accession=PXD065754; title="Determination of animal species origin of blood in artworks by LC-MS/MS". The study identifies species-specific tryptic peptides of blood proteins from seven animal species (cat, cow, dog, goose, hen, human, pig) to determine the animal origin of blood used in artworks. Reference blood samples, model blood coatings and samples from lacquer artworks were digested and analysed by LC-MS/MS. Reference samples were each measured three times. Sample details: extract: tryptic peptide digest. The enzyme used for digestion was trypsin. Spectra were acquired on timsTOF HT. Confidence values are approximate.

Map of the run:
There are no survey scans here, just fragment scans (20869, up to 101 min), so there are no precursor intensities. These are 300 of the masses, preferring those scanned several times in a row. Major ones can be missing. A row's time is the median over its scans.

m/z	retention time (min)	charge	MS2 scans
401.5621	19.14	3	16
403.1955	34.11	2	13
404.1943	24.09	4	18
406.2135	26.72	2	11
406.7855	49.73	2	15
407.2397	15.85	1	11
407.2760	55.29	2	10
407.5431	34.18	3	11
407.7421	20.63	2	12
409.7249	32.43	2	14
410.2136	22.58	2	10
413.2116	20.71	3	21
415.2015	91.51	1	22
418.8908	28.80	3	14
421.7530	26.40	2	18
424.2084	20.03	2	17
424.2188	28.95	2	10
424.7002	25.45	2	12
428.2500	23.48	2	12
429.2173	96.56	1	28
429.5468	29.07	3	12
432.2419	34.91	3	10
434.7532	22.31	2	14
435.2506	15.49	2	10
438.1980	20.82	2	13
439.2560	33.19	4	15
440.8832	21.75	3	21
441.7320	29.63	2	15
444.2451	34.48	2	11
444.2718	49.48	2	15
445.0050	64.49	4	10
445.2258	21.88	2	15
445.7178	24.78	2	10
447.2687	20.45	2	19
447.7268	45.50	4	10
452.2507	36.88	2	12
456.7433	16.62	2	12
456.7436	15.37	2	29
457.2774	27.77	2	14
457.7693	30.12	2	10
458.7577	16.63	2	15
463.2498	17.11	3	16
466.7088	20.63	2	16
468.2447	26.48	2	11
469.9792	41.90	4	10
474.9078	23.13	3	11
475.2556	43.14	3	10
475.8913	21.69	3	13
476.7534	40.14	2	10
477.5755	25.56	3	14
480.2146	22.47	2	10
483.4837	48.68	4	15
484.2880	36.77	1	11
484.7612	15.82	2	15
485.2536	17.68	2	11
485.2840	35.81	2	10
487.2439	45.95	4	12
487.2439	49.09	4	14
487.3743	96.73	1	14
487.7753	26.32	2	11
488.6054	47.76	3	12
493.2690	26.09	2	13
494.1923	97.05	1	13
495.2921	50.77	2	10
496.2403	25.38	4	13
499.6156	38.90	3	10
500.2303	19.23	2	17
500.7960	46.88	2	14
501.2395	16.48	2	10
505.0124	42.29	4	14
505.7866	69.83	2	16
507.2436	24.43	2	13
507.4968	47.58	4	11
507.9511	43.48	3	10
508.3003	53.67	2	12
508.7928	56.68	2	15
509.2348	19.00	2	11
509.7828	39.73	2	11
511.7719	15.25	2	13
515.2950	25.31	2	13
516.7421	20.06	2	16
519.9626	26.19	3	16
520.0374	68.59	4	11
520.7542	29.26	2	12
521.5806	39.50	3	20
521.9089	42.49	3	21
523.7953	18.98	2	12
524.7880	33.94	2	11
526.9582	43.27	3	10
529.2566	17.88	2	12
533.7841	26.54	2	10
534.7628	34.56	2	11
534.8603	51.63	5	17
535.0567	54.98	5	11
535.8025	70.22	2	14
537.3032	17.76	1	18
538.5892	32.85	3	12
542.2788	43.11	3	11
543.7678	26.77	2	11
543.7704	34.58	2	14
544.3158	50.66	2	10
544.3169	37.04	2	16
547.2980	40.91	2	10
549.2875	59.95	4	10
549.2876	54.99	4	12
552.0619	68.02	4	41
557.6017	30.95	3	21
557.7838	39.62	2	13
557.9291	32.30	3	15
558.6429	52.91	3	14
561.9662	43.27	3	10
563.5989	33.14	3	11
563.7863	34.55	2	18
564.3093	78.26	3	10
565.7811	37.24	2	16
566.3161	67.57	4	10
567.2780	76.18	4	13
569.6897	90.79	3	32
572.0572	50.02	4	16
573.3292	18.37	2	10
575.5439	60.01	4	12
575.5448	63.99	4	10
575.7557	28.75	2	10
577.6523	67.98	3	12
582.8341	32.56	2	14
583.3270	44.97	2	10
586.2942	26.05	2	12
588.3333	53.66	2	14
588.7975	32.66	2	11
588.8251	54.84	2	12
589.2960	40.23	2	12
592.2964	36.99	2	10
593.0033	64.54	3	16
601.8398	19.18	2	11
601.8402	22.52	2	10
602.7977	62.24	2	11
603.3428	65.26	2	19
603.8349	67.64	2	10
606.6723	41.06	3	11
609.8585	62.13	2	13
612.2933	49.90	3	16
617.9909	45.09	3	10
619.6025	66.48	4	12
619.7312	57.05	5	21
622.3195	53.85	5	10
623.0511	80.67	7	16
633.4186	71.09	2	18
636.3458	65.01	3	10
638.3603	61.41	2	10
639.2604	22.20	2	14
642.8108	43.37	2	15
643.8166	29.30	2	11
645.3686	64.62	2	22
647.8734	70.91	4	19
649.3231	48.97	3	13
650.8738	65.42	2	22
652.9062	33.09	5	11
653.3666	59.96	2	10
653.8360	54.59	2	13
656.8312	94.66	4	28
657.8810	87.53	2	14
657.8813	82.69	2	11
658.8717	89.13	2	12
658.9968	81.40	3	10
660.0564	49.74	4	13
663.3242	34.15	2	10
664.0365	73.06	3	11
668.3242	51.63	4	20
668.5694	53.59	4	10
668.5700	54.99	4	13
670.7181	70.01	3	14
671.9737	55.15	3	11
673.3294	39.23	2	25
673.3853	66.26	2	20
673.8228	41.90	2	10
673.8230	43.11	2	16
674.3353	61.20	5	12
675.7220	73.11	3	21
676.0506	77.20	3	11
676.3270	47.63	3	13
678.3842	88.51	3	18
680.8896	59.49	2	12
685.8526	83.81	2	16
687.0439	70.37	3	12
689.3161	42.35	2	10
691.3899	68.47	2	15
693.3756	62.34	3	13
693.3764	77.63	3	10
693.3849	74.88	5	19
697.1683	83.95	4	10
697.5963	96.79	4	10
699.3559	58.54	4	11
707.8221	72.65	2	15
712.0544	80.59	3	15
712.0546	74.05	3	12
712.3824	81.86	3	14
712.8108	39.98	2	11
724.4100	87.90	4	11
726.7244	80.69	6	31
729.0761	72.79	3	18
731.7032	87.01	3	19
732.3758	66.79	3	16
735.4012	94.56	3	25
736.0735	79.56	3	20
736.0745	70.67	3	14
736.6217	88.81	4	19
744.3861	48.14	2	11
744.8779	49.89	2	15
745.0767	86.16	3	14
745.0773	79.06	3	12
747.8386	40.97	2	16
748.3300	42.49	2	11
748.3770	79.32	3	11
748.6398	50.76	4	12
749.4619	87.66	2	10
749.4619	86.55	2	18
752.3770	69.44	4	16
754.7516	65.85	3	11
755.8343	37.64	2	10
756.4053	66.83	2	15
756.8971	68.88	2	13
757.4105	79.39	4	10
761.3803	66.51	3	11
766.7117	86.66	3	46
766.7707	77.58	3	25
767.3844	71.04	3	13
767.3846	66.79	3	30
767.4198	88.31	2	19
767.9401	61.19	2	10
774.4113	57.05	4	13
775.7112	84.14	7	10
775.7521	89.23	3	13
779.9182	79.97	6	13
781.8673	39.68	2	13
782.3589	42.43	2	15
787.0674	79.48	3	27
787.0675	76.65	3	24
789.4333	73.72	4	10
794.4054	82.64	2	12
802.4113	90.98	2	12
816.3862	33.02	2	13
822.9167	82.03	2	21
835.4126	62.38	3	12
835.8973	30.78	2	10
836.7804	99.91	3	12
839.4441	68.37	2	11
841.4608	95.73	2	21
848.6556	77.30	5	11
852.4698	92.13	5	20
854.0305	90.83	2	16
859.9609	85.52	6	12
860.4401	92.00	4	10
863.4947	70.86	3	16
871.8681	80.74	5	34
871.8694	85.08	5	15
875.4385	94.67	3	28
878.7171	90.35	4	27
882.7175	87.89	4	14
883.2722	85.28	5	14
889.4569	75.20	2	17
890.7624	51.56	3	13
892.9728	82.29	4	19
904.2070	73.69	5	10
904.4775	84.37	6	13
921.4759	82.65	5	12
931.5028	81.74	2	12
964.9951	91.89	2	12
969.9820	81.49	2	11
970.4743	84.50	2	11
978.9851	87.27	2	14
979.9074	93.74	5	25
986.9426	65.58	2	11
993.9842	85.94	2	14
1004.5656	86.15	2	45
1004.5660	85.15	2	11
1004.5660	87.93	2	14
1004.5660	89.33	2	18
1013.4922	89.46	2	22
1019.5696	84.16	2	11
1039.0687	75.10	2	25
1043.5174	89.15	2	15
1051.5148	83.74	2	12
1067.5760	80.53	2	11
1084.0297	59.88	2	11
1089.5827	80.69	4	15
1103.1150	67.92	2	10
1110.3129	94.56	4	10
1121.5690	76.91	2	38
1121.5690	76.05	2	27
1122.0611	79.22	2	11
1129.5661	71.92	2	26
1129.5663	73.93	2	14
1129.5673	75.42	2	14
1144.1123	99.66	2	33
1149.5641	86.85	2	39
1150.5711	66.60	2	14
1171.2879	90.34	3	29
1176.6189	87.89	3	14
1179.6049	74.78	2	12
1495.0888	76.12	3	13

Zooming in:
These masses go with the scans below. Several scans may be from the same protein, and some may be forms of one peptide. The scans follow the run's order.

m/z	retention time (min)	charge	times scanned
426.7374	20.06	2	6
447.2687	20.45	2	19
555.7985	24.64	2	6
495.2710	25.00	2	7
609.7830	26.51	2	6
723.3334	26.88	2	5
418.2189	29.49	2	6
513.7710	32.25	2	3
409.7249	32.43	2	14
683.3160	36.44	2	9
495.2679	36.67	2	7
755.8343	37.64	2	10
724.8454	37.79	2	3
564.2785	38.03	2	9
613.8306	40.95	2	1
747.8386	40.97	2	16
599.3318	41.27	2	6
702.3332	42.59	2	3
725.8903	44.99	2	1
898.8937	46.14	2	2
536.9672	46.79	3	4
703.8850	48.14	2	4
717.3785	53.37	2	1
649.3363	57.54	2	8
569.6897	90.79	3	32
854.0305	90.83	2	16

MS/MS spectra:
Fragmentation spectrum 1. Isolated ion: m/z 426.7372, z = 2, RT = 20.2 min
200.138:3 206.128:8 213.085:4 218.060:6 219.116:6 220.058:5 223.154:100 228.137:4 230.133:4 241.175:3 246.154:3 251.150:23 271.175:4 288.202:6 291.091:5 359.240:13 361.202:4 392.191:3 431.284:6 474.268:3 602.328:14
Hits:
* HIQDALR: probable
Fragment assignments:
a2: 223.154
b2: 251.150
y2-NH3: 271.175
y2: 288.202
y3: 359.240
b3-H2O: 361.202
y4: 474.268
y5: 602.328

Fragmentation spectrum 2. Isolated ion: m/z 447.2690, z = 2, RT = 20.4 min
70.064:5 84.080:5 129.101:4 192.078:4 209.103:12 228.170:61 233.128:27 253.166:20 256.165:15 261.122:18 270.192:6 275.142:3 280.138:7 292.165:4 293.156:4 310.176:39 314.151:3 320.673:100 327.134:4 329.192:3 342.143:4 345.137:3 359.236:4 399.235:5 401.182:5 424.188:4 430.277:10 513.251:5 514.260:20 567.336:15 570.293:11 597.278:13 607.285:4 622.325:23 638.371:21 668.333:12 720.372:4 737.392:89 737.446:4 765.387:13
Hits:
* [Carbamidomethyl]-VVAHALAR: favoured
Fragment assignments:
a1: 129.101
a2: 228.170
b2: 256.165
internal-AHA: 280.138
y3: 359.236
y4: 430.277
y5: 567.336
y6: 638.371
y7: 737.446

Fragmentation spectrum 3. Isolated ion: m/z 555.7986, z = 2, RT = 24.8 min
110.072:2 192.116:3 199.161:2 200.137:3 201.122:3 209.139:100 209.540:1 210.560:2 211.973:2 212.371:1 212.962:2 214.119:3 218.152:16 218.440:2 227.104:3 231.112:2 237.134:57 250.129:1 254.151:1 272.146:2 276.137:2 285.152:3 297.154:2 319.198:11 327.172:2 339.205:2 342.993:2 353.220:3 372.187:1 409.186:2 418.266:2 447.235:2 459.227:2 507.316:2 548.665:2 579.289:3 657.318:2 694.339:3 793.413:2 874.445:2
Hits:
* HVGDLGNVTAK: secure
Fragment assignments:
immonium H: 110.072
y2-NH3: 201.122
a2: 209.139
internal-NV: 214.119
y2: 218.152
b2: 237.134
y3: 319.198
internal-GNVT: 372.187
b4: 409.186
y4: 418.266
b9^2: 447.235
b6: 579.289

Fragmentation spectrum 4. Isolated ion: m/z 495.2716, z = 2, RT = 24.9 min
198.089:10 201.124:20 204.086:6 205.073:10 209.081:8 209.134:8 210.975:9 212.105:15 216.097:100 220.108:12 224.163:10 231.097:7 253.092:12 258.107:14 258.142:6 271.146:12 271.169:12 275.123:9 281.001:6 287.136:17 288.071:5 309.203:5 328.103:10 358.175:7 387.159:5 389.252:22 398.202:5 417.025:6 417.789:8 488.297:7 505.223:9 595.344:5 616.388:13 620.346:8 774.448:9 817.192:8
Hits:
* SGAASQVTLR: probable
Fragment assignments:
b3-H2O: 198.089
b3: 216.097
b4: 287.136
internal-AASQ: 358.175
y3: 389.252
y7: 774.448

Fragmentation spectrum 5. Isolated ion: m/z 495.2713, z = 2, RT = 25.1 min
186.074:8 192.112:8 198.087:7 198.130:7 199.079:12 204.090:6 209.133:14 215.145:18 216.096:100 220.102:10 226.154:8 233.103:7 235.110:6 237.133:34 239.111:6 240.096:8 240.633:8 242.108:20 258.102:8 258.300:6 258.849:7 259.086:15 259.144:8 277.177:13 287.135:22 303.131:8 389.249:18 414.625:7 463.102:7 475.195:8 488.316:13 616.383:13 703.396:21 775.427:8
Same precursor as scan 4 and at about the same time. The peaks in common include that scan's b3, b4 and y3.
Hits:
* SGAASQVTLR: secure
Fragment assignments:
b3-H2O: 198.087
b3: 216.096
b4: 287.135
y3: 389.249
y4: 488.316
y5: 616.383
y6: 703.396

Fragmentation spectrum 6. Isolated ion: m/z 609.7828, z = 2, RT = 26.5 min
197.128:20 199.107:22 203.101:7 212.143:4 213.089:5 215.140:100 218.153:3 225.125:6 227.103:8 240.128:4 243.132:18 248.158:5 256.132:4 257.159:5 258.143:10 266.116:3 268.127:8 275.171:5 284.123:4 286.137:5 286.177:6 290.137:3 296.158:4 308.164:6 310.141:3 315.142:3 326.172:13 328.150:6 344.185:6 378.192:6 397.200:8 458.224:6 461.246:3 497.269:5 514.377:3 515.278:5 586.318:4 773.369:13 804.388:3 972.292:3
Hits:
* TPEC[Carbamidomethyl]QAAWQK: uncertain
Fragment assignments:
b2: 199.107
y2-H2O: 257.159
y2-NH3: 258.143
y2: 275.171
b3-H2O: 310.141
b3: 328.150
y3: 461.246

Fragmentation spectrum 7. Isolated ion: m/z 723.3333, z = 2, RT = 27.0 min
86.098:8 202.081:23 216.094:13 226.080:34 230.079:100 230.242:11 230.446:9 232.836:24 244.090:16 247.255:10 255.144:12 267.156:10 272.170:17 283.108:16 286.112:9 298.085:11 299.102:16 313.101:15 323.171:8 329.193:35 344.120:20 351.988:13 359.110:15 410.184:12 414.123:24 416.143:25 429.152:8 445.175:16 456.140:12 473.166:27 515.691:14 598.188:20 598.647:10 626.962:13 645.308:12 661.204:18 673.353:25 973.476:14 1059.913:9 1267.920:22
Hits:
* GGDNESTLTGNAGPR: probable
Fragment assignments:
immonium L/I: 86.098
a3: 202.081
b3: 230.079
y2-NH3: 255.144
y2: 272.170
y3: 329.193
b4: 344.120
internal-GDNE: 416.143
b5-NH3: 456.140
b5: 473.166

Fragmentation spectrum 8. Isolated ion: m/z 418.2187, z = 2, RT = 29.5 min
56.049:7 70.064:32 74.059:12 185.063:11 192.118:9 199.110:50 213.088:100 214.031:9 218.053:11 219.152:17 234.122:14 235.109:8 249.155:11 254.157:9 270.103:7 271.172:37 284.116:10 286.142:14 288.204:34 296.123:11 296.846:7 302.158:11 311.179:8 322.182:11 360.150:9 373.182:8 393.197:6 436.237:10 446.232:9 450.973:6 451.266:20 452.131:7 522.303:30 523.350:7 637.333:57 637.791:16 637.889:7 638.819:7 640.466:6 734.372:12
Hits:
* TPDAYLR: secure
Fragment assignments:
immonium P: 70.064
a1: 74.059
b2: 199.110
internal-PD: 213.088
internal-AY: 235.109
y2-NH3: 271.172
a3: 286.142
y2: 288.204
b3-H2O: 296.123
y3: 451.266
y4: 522.303
y5: 637.333
y6: 734.372

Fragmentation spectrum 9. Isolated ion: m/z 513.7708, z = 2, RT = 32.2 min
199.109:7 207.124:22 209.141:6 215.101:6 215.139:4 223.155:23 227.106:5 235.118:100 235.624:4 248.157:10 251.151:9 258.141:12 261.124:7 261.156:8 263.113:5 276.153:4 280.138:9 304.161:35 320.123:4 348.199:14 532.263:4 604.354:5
Hits:
* PHIFIDER: probable
Fragment assignments:
a2: 207.124
internal-HI-CO: 223.155
b2: 235.118
internal-HI: 251.151
y2: 304.161
b3: 348.199
y4: 532.263

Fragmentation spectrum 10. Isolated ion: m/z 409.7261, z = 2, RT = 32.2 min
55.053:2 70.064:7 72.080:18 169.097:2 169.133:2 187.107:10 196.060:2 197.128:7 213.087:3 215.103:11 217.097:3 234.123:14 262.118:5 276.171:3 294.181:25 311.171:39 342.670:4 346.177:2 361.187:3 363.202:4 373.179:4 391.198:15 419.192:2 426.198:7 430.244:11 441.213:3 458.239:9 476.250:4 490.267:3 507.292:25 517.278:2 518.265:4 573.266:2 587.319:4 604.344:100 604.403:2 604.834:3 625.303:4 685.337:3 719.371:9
Hits: none found

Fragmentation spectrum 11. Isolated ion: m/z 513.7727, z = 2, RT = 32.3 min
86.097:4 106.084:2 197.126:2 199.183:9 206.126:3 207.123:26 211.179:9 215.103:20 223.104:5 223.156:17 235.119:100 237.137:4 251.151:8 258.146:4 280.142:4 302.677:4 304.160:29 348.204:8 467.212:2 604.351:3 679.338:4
Hits:
* PHIFIDER: outside chance
Fragment assignments:
immonium L/I: 86.097
a2: 207.123
internal-HI-CO: 223.156
b2: 235.119
internal-HI: 251.151
y2: 304.160
b3: 348.204
y5: 679.338

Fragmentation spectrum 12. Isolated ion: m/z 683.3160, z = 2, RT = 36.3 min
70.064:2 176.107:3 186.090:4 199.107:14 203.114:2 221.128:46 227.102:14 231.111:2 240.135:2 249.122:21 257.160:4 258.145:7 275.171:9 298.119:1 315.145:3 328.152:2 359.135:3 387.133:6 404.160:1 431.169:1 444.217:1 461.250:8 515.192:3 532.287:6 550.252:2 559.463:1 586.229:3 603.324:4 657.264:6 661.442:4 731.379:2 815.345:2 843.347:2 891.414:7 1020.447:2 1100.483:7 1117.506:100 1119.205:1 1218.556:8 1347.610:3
Hits:
* FTPEC[Carbamidomethyl]QAAWQK: secure
Fragment assignments:
immonium P: 70.064
internal-TP: 199.107
a2: 221.128
internal-PE: 227.102
b2-H2O: 231.111
b2: 249.122
y2-H2O: 257.160
y2-NH3: 258.145
y2: 275.171
internal-WQ: 315.145
internal-TPE: 328.152
internal-PEC[Carbamidomethyl]: 387.133
internal-C[Carbamidomethyl]QAA: 431.169
y3: 461.250
internal-PEC[Carbamidomethyl]Q: 515.192
y4: 532.287
y9-H2O^2: 550.252
internal-PEC[Carbamidomethyl]QA: 586.229
y5: 603.324
internal-PEC[Carbamidomethyl]QAA: 657.264
y6: 731.379
y7: 891.414
y8: 1020.447
y9-NH3: 1100.483
y9: 1117.506
y10: 1218.556

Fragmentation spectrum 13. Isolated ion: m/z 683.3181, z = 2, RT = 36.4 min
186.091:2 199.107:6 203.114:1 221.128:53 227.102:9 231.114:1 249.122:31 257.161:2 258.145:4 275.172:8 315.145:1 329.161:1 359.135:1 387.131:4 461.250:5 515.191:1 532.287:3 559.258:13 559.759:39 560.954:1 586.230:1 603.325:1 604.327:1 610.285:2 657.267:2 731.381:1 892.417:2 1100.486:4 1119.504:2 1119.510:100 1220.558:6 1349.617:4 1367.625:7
The same precursor as scan 12 and at about the same time. Recurring here: scan 12's b2, y2, y3, y4, y5 and y6.
Hits:
* FTPEC[Carbamidomethyl]QAAWQK: secure
Fragment assignments:
a2: 221.128
b2-H2O: 231.114
b2: 249.122
y2-H2O: 257.161
y2-NH3: 258.145
y2: 275.172
internal-AAW: 329.161
internal-PEC[Carbamidomethyl]: 387.131
y3: 461.250
internal-PEC[Carbamidomethyl]Q: 515.191
y4: 532.287
y9^2: 559.258
internal-PEC[Carbamidomethyl]QA: 586.230
y5: 603.325
internal-PEC[Carbamidomethyl]QAA: 657.267
y6: 731.381
y9-NH3: 1100.486

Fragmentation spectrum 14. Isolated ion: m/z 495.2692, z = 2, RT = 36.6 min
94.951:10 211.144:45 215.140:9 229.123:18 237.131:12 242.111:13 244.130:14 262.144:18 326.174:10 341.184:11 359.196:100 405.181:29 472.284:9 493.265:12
Hits:
* LPSGYIPDK: probable
Fragment assignments:
b2: 211.144
y2-H2O: 244.130
y2: 262.144
internal-IPD: 326.174
y3-H2O: 341.184
y3: 359.196
y4: 472.284

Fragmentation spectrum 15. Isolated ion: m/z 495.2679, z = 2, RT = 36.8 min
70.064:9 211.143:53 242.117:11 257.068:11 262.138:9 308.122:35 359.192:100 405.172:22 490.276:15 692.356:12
The same precursor as scan 14 and at about the same time. Shared peaks include scan 14's b2, y2 and y3.
Hits:
* LPSGYIPDK: secure
Fragment assignments:
immonium P: 70.064
b2: 211.143
y2: 262.138
internal-SGY: 308.122
y3: 359.192
y6: 692.356

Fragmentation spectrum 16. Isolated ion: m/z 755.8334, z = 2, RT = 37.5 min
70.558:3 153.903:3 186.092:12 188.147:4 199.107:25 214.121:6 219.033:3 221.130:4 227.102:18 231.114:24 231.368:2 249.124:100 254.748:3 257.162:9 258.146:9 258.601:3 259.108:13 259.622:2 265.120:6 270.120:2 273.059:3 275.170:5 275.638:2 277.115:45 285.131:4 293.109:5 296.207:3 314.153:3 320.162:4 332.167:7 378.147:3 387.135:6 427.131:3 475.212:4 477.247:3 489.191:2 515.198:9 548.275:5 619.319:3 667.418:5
Hits:
* EFTPEC[Carbamidomethyl]QAAW[Oxidation]QK: probable
Fragment assignments:
internal-TP: 199.107
internal-PE: 227.102
a2: 249.124
y2-NH3: 258.146
b2-H2O: 259.108
y2: 275.170
b2: 277.115
b4: 475.212
y3: 477.247
y4: 548.275
y5: 619.319

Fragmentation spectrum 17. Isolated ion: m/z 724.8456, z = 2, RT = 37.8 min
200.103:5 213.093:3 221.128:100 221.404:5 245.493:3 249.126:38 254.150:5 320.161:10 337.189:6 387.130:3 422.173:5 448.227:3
Hits:
* TFAQLSELHC[Carbamidomethyl]DK: outside chance
Fragment assignments:
internal-AQ: 200.103
a2: 221.128
b2: 249.126
b3: 320.161
y3: 422.173
b4: 448.227

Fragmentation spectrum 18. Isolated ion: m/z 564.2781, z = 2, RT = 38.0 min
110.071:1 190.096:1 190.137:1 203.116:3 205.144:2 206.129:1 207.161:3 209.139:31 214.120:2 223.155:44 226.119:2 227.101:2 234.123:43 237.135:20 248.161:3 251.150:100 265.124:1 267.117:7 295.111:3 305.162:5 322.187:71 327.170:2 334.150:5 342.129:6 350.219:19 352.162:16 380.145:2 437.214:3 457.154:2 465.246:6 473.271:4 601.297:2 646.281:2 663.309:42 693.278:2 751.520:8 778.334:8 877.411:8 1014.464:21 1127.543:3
Hits:
* LHVDNASESR: probable
Fragment assignments:
immonium H: 110.071
internal-HV-CO: 209.139
a2: 223.155
internal-HV: 237.135
b2: 251.150
b3: 350.219
internal-HVD: 352.162
b4: 465.246
y6-NH3: 646.281
y6: 663.309
y7: 778.334
y8: 877.411
y9: 1014.464
precursor: 1127.543

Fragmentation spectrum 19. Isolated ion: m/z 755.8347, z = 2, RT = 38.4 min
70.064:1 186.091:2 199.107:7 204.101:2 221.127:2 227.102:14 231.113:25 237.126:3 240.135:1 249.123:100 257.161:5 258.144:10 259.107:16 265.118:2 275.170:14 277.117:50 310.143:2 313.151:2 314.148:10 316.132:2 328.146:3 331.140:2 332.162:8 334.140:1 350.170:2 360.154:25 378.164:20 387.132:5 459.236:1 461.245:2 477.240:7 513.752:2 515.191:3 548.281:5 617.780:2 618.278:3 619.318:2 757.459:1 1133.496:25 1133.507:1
Same precursor as scan 16. Recurring here: that scan's b2, y2, y3, y4 and y5.
Hits:
* EFTPEC[Carbamidomethyl]QAAW[Oxidation]QK: favoured
Fragment assignments:
immonium P: 70.064
internal-TP: 199.107
internal-PE: 227.102
a2: 249.123
y2-H2O: 257.161
y2-NH3: 258.144
b2-H2O: 259.107
y2: 275.170
b2: 277.117
internal-W[Oxidation]Q: 331.140
a3: 350.170
b3-H2O: 360.154
b3: 378.164
internal-PEC[Carbamidomethyl]: 387.132
y3-H2O: 459.236
y3: 477.240
internal-PEC[Carbamidomethyl]Q: 515.191
y4: 548.281
y10^2: 617.780
y5: 619.318
y9: 1133.507

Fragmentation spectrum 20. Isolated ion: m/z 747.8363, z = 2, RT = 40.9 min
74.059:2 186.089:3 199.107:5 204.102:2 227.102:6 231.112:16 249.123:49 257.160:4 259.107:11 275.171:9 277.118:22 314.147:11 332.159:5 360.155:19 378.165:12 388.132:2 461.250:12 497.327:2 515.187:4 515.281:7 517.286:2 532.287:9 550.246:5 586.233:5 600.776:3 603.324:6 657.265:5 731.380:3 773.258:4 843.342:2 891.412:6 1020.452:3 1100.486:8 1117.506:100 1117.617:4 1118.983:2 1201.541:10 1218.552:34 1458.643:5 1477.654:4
Relative to scan 16, this peptide measures about 15.99 Da lighter. Shared peaks include that scan's b2 and y2. Moved by the same mass: that scan's y3 to 461.250, y4 to 532.287, y5 to 603.324.
Hits:
* EFTPEC[Carbamidomethyl]QAAWQK: secure
Fragment assignments:
immonium T: 74.059
internal-TP: 199.107
internal-PE: 227.102
a2: 249.123
y2-H2O: 257.160
b2-H2O: 259.107
y2: 275.171
b2: 277.118
b3-H2O: 360.155
b3: 378.165
y3: 461.250
internal-PEC[Carbamidomethyl]Q: 515.187
y4: 532.287
y9-H2O^2: 550.246
y10-H2O^2: 600.776
y5: 603.324
internal-PEC[Carbamidomethyl]QAA: 657.265
y6: 731.380
y7: 891.412
y8: 1020.452
y9-NH3: 1100.486
y9: 1117.506
y10: 1218.552

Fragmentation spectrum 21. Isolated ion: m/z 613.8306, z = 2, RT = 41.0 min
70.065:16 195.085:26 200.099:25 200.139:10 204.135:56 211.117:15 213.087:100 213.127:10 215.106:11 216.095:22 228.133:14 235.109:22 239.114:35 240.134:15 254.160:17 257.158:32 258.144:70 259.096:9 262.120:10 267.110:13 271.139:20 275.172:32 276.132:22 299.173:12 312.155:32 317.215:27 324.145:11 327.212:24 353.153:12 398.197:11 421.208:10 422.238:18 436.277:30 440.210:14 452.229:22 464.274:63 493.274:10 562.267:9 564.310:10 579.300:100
Hits:
* HTNVPDVFLGK: secure
Fragment assignments:
immonium P: 70.065
y2: 204.135
a2: 211.117
b2: 239.114
y3: 317.215
b6-NH3^2: 324.145
b3: 353.153
b4: 452.229

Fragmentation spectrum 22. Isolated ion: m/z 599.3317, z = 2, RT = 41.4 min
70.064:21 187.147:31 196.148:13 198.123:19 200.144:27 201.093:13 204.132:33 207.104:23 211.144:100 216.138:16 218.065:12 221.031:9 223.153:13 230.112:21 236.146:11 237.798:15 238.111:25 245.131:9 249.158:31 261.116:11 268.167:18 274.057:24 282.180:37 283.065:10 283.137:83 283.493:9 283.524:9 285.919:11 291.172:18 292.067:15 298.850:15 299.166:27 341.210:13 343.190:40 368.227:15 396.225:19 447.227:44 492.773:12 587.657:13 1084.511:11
Hits:
* LPANILEGSQR: outside chance
Fragment assignments:
immonium P: 70.064
b2: 211.144
b3: 282.180
a4: 368.227
b4: 396.225
y4: 447.227

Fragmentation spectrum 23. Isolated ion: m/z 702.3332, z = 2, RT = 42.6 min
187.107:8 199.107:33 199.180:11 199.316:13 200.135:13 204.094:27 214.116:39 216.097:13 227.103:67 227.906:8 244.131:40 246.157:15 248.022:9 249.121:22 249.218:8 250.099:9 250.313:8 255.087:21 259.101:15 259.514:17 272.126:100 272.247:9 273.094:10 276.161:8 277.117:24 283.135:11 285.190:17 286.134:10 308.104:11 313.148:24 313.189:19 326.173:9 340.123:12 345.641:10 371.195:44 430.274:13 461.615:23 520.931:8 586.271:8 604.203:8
Hits: unidentified

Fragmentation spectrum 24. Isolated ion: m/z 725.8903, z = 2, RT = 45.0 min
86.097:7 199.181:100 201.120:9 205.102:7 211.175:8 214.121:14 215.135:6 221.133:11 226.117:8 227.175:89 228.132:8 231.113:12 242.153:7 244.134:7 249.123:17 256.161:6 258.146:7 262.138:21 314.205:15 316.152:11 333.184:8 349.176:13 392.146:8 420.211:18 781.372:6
Hits:
* IISLDKDFVASDK: secure
Fragment assignments:
immonium L/I: 86.097
a2: 199.181
b2: 227.175
y2-H2O: 244.134
internal-VAS: 258.146
y2: 262.138
b3: 314.205
internal-SLD: 316.152
y3: 349.176
y4: 420.211
y7: 781.372

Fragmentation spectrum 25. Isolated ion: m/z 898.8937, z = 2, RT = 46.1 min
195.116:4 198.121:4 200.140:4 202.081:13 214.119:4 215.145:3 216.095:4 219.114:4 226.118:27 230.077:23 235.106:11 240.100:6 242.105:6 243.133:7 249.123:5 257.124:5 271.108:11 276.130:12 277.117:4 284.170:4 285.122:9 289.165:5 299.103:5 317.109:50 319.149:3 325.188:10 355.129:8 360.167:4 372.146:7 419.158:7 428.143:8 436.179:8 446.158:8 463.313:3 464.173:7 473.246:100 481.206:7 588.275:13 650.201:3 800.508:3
Hits:
* SGGDFQQDFQVDPSNR: probable
Fragment assignments:
b3: 202.081
internal-GGD: 230.077
internal-QQ: 257.124
y2: 289.165
b4-H2O: 299.103
b4: 317.109
b5: 464.173
y4: 473.246
y5: 588.275

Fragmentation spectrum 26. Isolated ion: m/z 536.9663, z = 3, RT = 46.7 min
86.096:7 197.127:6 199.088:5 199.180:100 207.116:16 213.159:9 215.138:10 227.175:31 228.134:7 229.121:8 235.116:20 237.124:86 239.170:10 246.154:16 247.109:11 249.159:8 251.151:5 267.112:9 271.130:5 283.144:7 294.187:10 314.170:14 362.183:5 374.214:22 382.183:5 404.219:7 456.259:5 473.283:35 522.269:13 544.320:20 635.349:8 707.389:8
Hits:
* AALHELPGLYAVQAR: secure
Fragment assignments:
immonium L/I: 86.096
y2: 246.154
y3: 374.214
y4-NH3: 456.259
y4: 473.283
b5: 522.269
y5: 544.320
b6: 635.349
y6: 707.389

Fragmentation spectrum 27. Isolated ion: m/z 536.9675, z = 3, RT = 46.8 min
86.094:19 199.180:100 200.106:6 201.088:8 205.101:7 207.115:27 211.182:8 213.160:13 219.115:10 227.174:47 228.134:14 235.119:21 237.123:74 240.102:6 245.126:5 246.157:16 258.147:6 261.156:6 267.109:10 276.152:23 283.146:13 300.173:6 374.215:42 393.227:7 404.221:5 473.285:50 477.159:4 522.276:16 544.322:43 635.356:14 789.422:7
The same precursor as scan 26 and at about the same time. Recurring here: that scan's b5, b6, y2, y3, y4 and y5.
Hits:
* AALHELPGLYAVQAR: secure
Fragment assignments:
immonium L/I: 86.094
y2: 246.157
y3: 374.215
b4: 393.227
y4: 473.285
b5: 522.276
y5: 544.322
b6: 635.356
b8: 789.422

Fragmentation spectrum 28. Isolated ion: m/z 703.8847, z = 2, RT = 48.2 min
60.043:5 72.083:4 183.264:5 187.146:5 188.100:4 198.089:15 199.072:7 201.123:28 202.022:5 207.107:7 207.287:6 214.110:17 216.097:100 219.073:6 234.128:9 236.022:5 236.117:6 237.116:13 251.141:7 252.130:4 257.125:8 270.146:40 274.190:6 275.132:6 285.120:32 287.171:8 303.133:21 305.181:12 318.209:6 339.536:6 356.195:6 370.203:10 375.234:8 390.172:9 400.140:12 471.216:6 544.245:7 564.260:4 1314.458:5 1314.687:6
Hits:
* LSSQSPATFITVR: probable
Fragment assignments:
immonium S: 60.043
immonium V: 72.083
b2: 201.123
b3-H2O: 270.146
y2: 274.190
y3: 375.234

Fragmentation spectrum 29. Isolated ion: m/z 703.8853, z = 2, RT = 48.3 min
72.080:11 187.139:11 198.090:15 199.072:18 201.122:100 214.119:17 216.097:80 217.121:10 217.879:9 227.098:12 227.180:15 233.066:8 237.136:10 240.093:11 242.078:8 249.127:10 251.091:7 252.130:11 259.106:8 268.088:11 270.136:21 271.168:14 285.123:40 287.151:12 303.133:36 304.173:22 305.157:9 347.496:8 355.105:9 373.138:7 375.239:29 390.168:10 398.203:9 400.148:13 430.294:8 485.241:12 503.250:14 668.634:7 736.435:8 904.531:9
Hits:
* LSSQSPATFITVR: probable
Fragment assignments:
immonium V: 72.080
b2: 201.122
internal-SSQ-H2O: 285.123
internal-SSQ: 303.133
y3: 375.239
internal-SSQS: 390.168
b4-H2O: 398.203
b5-H2O: 485.241
b5: 503.250
y6: 736.435
y8: 904.531

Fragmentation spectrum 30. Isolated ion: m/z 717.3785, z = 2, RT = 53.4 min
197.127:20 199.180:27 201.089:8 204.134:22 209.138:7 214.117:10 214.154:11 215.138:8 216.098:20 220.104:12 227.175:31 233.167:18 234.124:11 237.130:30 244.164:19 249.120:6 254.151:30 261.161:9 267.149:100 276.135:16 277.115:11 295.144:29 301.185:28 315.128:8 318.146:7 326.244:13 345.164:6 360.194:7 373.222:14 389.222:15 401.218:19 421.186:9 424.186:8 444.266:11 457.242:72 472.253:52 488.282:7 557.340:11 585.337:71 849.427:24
Hits:
* PVGFALPPPPC[Carbamidomethyl]PGK: probable
Fragment assignments:
b2: 197.127
y2: 204.134
b3: 254.151
internal-GFA: 276.135
y3: 301.185
a4: 373.222
b4: 401.218
b5: 472.253
a6: 557.340
b6: 585.337
y8: 849.427

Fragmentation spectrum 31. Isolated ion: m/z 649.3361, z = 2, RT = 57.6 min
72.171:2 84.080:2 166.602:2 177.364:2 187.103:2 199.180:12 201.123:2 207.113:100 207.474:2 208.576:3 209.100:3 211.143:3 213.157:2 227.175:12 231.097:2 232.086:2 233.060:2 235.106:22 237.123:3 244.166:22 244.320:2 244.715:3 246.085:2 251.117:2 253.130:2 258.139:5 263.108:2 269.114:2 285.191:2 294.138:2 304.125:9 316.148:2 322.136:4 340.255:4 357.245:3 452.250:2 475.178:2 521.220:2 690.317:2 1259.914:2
Hits:
* SFSVEEYVLPK: probable
Fragment assignments:
immonium K-NH3: 84.080
a2: 207.113
internal-LP: 211.143
b2: 235.106
y2: 244.166
b3-H2O: 304.125
internal-SVE: 316.148
b3: 322.136
y3: 357.245

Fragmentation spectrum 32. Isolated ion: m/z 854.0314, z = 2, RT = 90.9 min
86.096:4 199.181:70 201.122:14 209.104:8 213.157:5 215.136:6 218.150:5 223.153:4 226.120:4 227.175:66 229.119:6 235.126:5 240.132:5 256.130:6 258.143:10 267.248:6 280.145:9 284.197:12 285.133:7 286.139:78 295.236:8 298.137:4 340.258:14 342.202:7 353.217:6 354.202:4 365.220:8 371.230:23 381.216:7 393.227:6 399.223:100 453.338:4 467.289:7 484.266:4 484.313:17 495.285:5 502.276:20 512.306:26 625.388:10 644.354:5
Hits:
* LLGDILIIVLAAHFAK: secure
Fragment assignments:
immonium L/I: 86.096
a2: 199.181
y2-NH3: 201.122
internal-AH: 209.104
y2: 218.150
b2: 227.175
internal-DI: 229.119
b3: 284.197
internal-HF: 285.133
internal-LGD: 286.139
internal-ILI: 340.258
internal-DIL: 342.202
y3: 365.220
a4: 371.230
b4-H2O: 381.216
internal-LAAH: 393.227
b4: 399.223
y4-H2O: 484.266
a5: 484.313
y4: 502.276
b5: 512.306
b6: 625.388
y6: 644.354

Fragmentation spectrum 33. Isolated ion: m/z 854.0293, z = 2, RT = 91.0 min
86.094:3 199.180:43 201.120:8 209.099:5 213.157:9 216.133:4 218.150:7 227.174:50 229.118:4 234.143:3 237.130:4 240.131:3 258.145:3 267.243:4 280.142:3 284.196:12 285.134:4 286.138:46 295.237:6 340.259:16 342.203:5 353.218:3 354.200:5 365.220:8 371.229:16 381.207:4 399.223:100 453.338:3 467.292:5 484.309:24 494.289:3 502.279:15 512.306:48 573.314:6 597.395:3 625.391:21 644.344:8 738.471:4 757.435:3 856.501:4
The same precursor as scan 32 and at about the same time. Recurring here: scan 32's b3, b4, b5, b6, y2, y3, y4 and y6.
Hits:
* LLGDILIIVLAAHFAK: secure
Fragment assignments:
immonium L/I: 86.094
a2: 199.180
y2-NH3: 201.120
internal-IV: 213.157
y2: 218.150
b2: 227.174
internal-DI: 229.118
internal-AAH: 280.142
b3: 284.196
internal-HF: 285.134
internal-LGD: 286.138
internal-ILI: 340.259
internal-DIL: 342.203
y3: 365.220
a4: 371.229
b4-H2O: 381.207
b4: 399.223
a5: 484.309
y4: 502.279
b5: 512.306
y5: 573.314
a6: 597.395
b6: 625.391
y6: 644.344
b7: 738.471
y7: 757.435
y8: 856.501

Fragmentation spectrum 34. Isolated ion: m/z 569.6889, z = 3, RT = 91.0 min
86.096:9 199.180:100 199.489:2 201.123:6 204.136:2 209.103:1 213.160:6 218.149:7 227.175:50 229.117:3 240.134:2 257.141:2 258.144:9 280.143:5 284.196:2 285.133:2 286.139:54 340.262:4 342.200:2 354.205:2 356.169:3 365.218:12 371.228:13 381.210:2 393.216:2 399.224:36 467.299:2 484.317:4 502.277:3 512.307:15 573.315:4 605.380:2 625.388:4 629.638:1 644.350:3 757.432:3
The same neutral mass as scan 33, in a different charge state and at about the same time. The peaks in common include that scan's b5, b6, y2, y3, y4, y5, y6 and y7.
Hits:
* LLGDILIIVLAAHFAK: secure
Fragment assignments:
immonium L/I: 86.096
a2: 199.180
y2-NH3: 201.123
internal-AH: 209.103
internal-IV: 213.160
y2: 218.149
b2: 227.175
internal-DI: 229.117
internal-HF-CO: 257.141
b3: 284.196
internal-HF: 285.133
internal-LGD: 286.139
internal-DIL: 342.200
internal-AHF: 356.169
y3: 365.218
a4: 371.228
b4-H2O: 381.210
b4: 399.224
y4: 502.277
b5: 512.307
y5: 573.315
b6: 625.388
y6: 644.350
y7: 757.432

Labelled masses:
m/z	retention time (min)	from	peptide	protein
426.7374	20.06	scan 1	HIQDALR	A2M
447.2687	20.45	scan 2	[Carbamidomethyl]-VVAHALAR (uncertain)	HBB (or a close relative), if the peptide is right
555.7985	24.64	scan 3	HVGDLGNVTAK	SOD1
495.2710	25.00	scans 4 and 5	SGAASQVTLR	A2M
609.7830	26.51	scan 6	TPEC[Carbamidomethyl]QAAWQK (uncertain)	HBB (or a close relative), if the peptide is right
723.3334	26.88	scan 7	GGDNESTLTGNAGPR	SOD1
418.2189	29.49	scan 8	TPDAYLR	AHSG
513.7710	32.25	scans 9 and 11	PHIFIDER	A2M
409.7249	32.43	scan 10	not assigned	-
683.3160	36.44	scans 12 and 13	FTPEC[Carbamidomethyl]QAAWQK	HBB (or a close relative)
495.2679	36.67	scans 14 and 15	LPSGYIPDK	A2ML1 protein (A0A8B9E791)
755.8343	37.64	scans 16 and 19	EFTPEC[Carbamidomethyl]QAAW[Oxidation]QK	HBB (or a close relative)
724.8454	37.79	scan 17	TFAQLSELHC[Carbamidomethyl]DK (only a guess)	HBB (or a close relative), if the peptide is right
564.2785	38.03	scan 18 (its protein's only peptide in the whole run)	LHVDNASESR	Guanylate cyclase (A0A8D1U9G8) (rests on one peptide)
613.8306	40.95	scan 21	HTNVPDVFLGK	Vitamin D-binding protein (A0A8B9INS6)
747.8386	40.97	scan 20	EFTPEC[Carbamidomethyl]QAAWQK	HBB (or a close relative)
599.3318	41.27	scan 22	LPANILEGSQR (only a guess)	A2ML1 protein (A0A8B9E791), if the peptide is right
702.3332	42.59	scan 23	not assigned	-
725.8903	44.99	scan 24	IISLDKDFVASDK	A2ML1 protein (A0A8B9E791)
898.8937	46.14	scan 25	SGGDFQQDFQVDPSNR	A2M
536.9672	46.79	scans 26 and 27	AALHELPGLYAVQAR	A2ML1 protein (A0A8B9E791)
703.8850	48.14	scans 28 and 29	LSSQSPATFITVR	A2M
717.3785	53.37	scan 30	PVGFALPPPPC[Carbamidomethyl]PGK	AHSG
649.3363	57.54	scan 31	SFSVEEYVLPK	A2ML1 protein (A0A8B9E791)
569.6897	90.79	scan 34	LLGDILIIVLAAHFAK	HBB (or a close relative)
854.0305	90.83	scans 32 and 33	LLGDILIIVLAAHFAK	HBB (or a close relative)

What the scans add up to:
- Scans 1, 4, 5, 9, 25, 28 and 29: 5 peptides of C-type lectin domain-containing protein (A2M, A0A8B9DKX2). These scans cover residues 220-232, 1186-1200 and 1399-1424 of its 1660 residues. Scan 11 may belong here too.
- Scans 3 and 7: 2 peptides of Superoxide dismutase [Cu-Zn] (SOD1, A0A8B9DTE4). These scans cover residues 81-91 and 129-143 of its 154 residues.
- Scans 8 and 30: 2 peptides of Alpha 2-HS glycoprotein (AHSG, A0A8B9D1N6). These scans cover residues 172-178 and 326-339 of its 345 residues.
- Scans 12, 13, 16, 20, 32, 33 and 34: 3 peptides of Hemoglobin beta A subunit (HBB, C7EM11). These scans cover residues 106-133 of its 147 residues. Scans 2, 6, 17 and 19 may belong here too.
- Scans 14, 15, 24, 26, 27 and 31: 4 peptides of A2ML1 protein (A0A8B9E791). These scans cover residues 150-162, 212-222, 1140-1154 and 1218-1226 of its 1281 residues. Scan 22 may belong here too.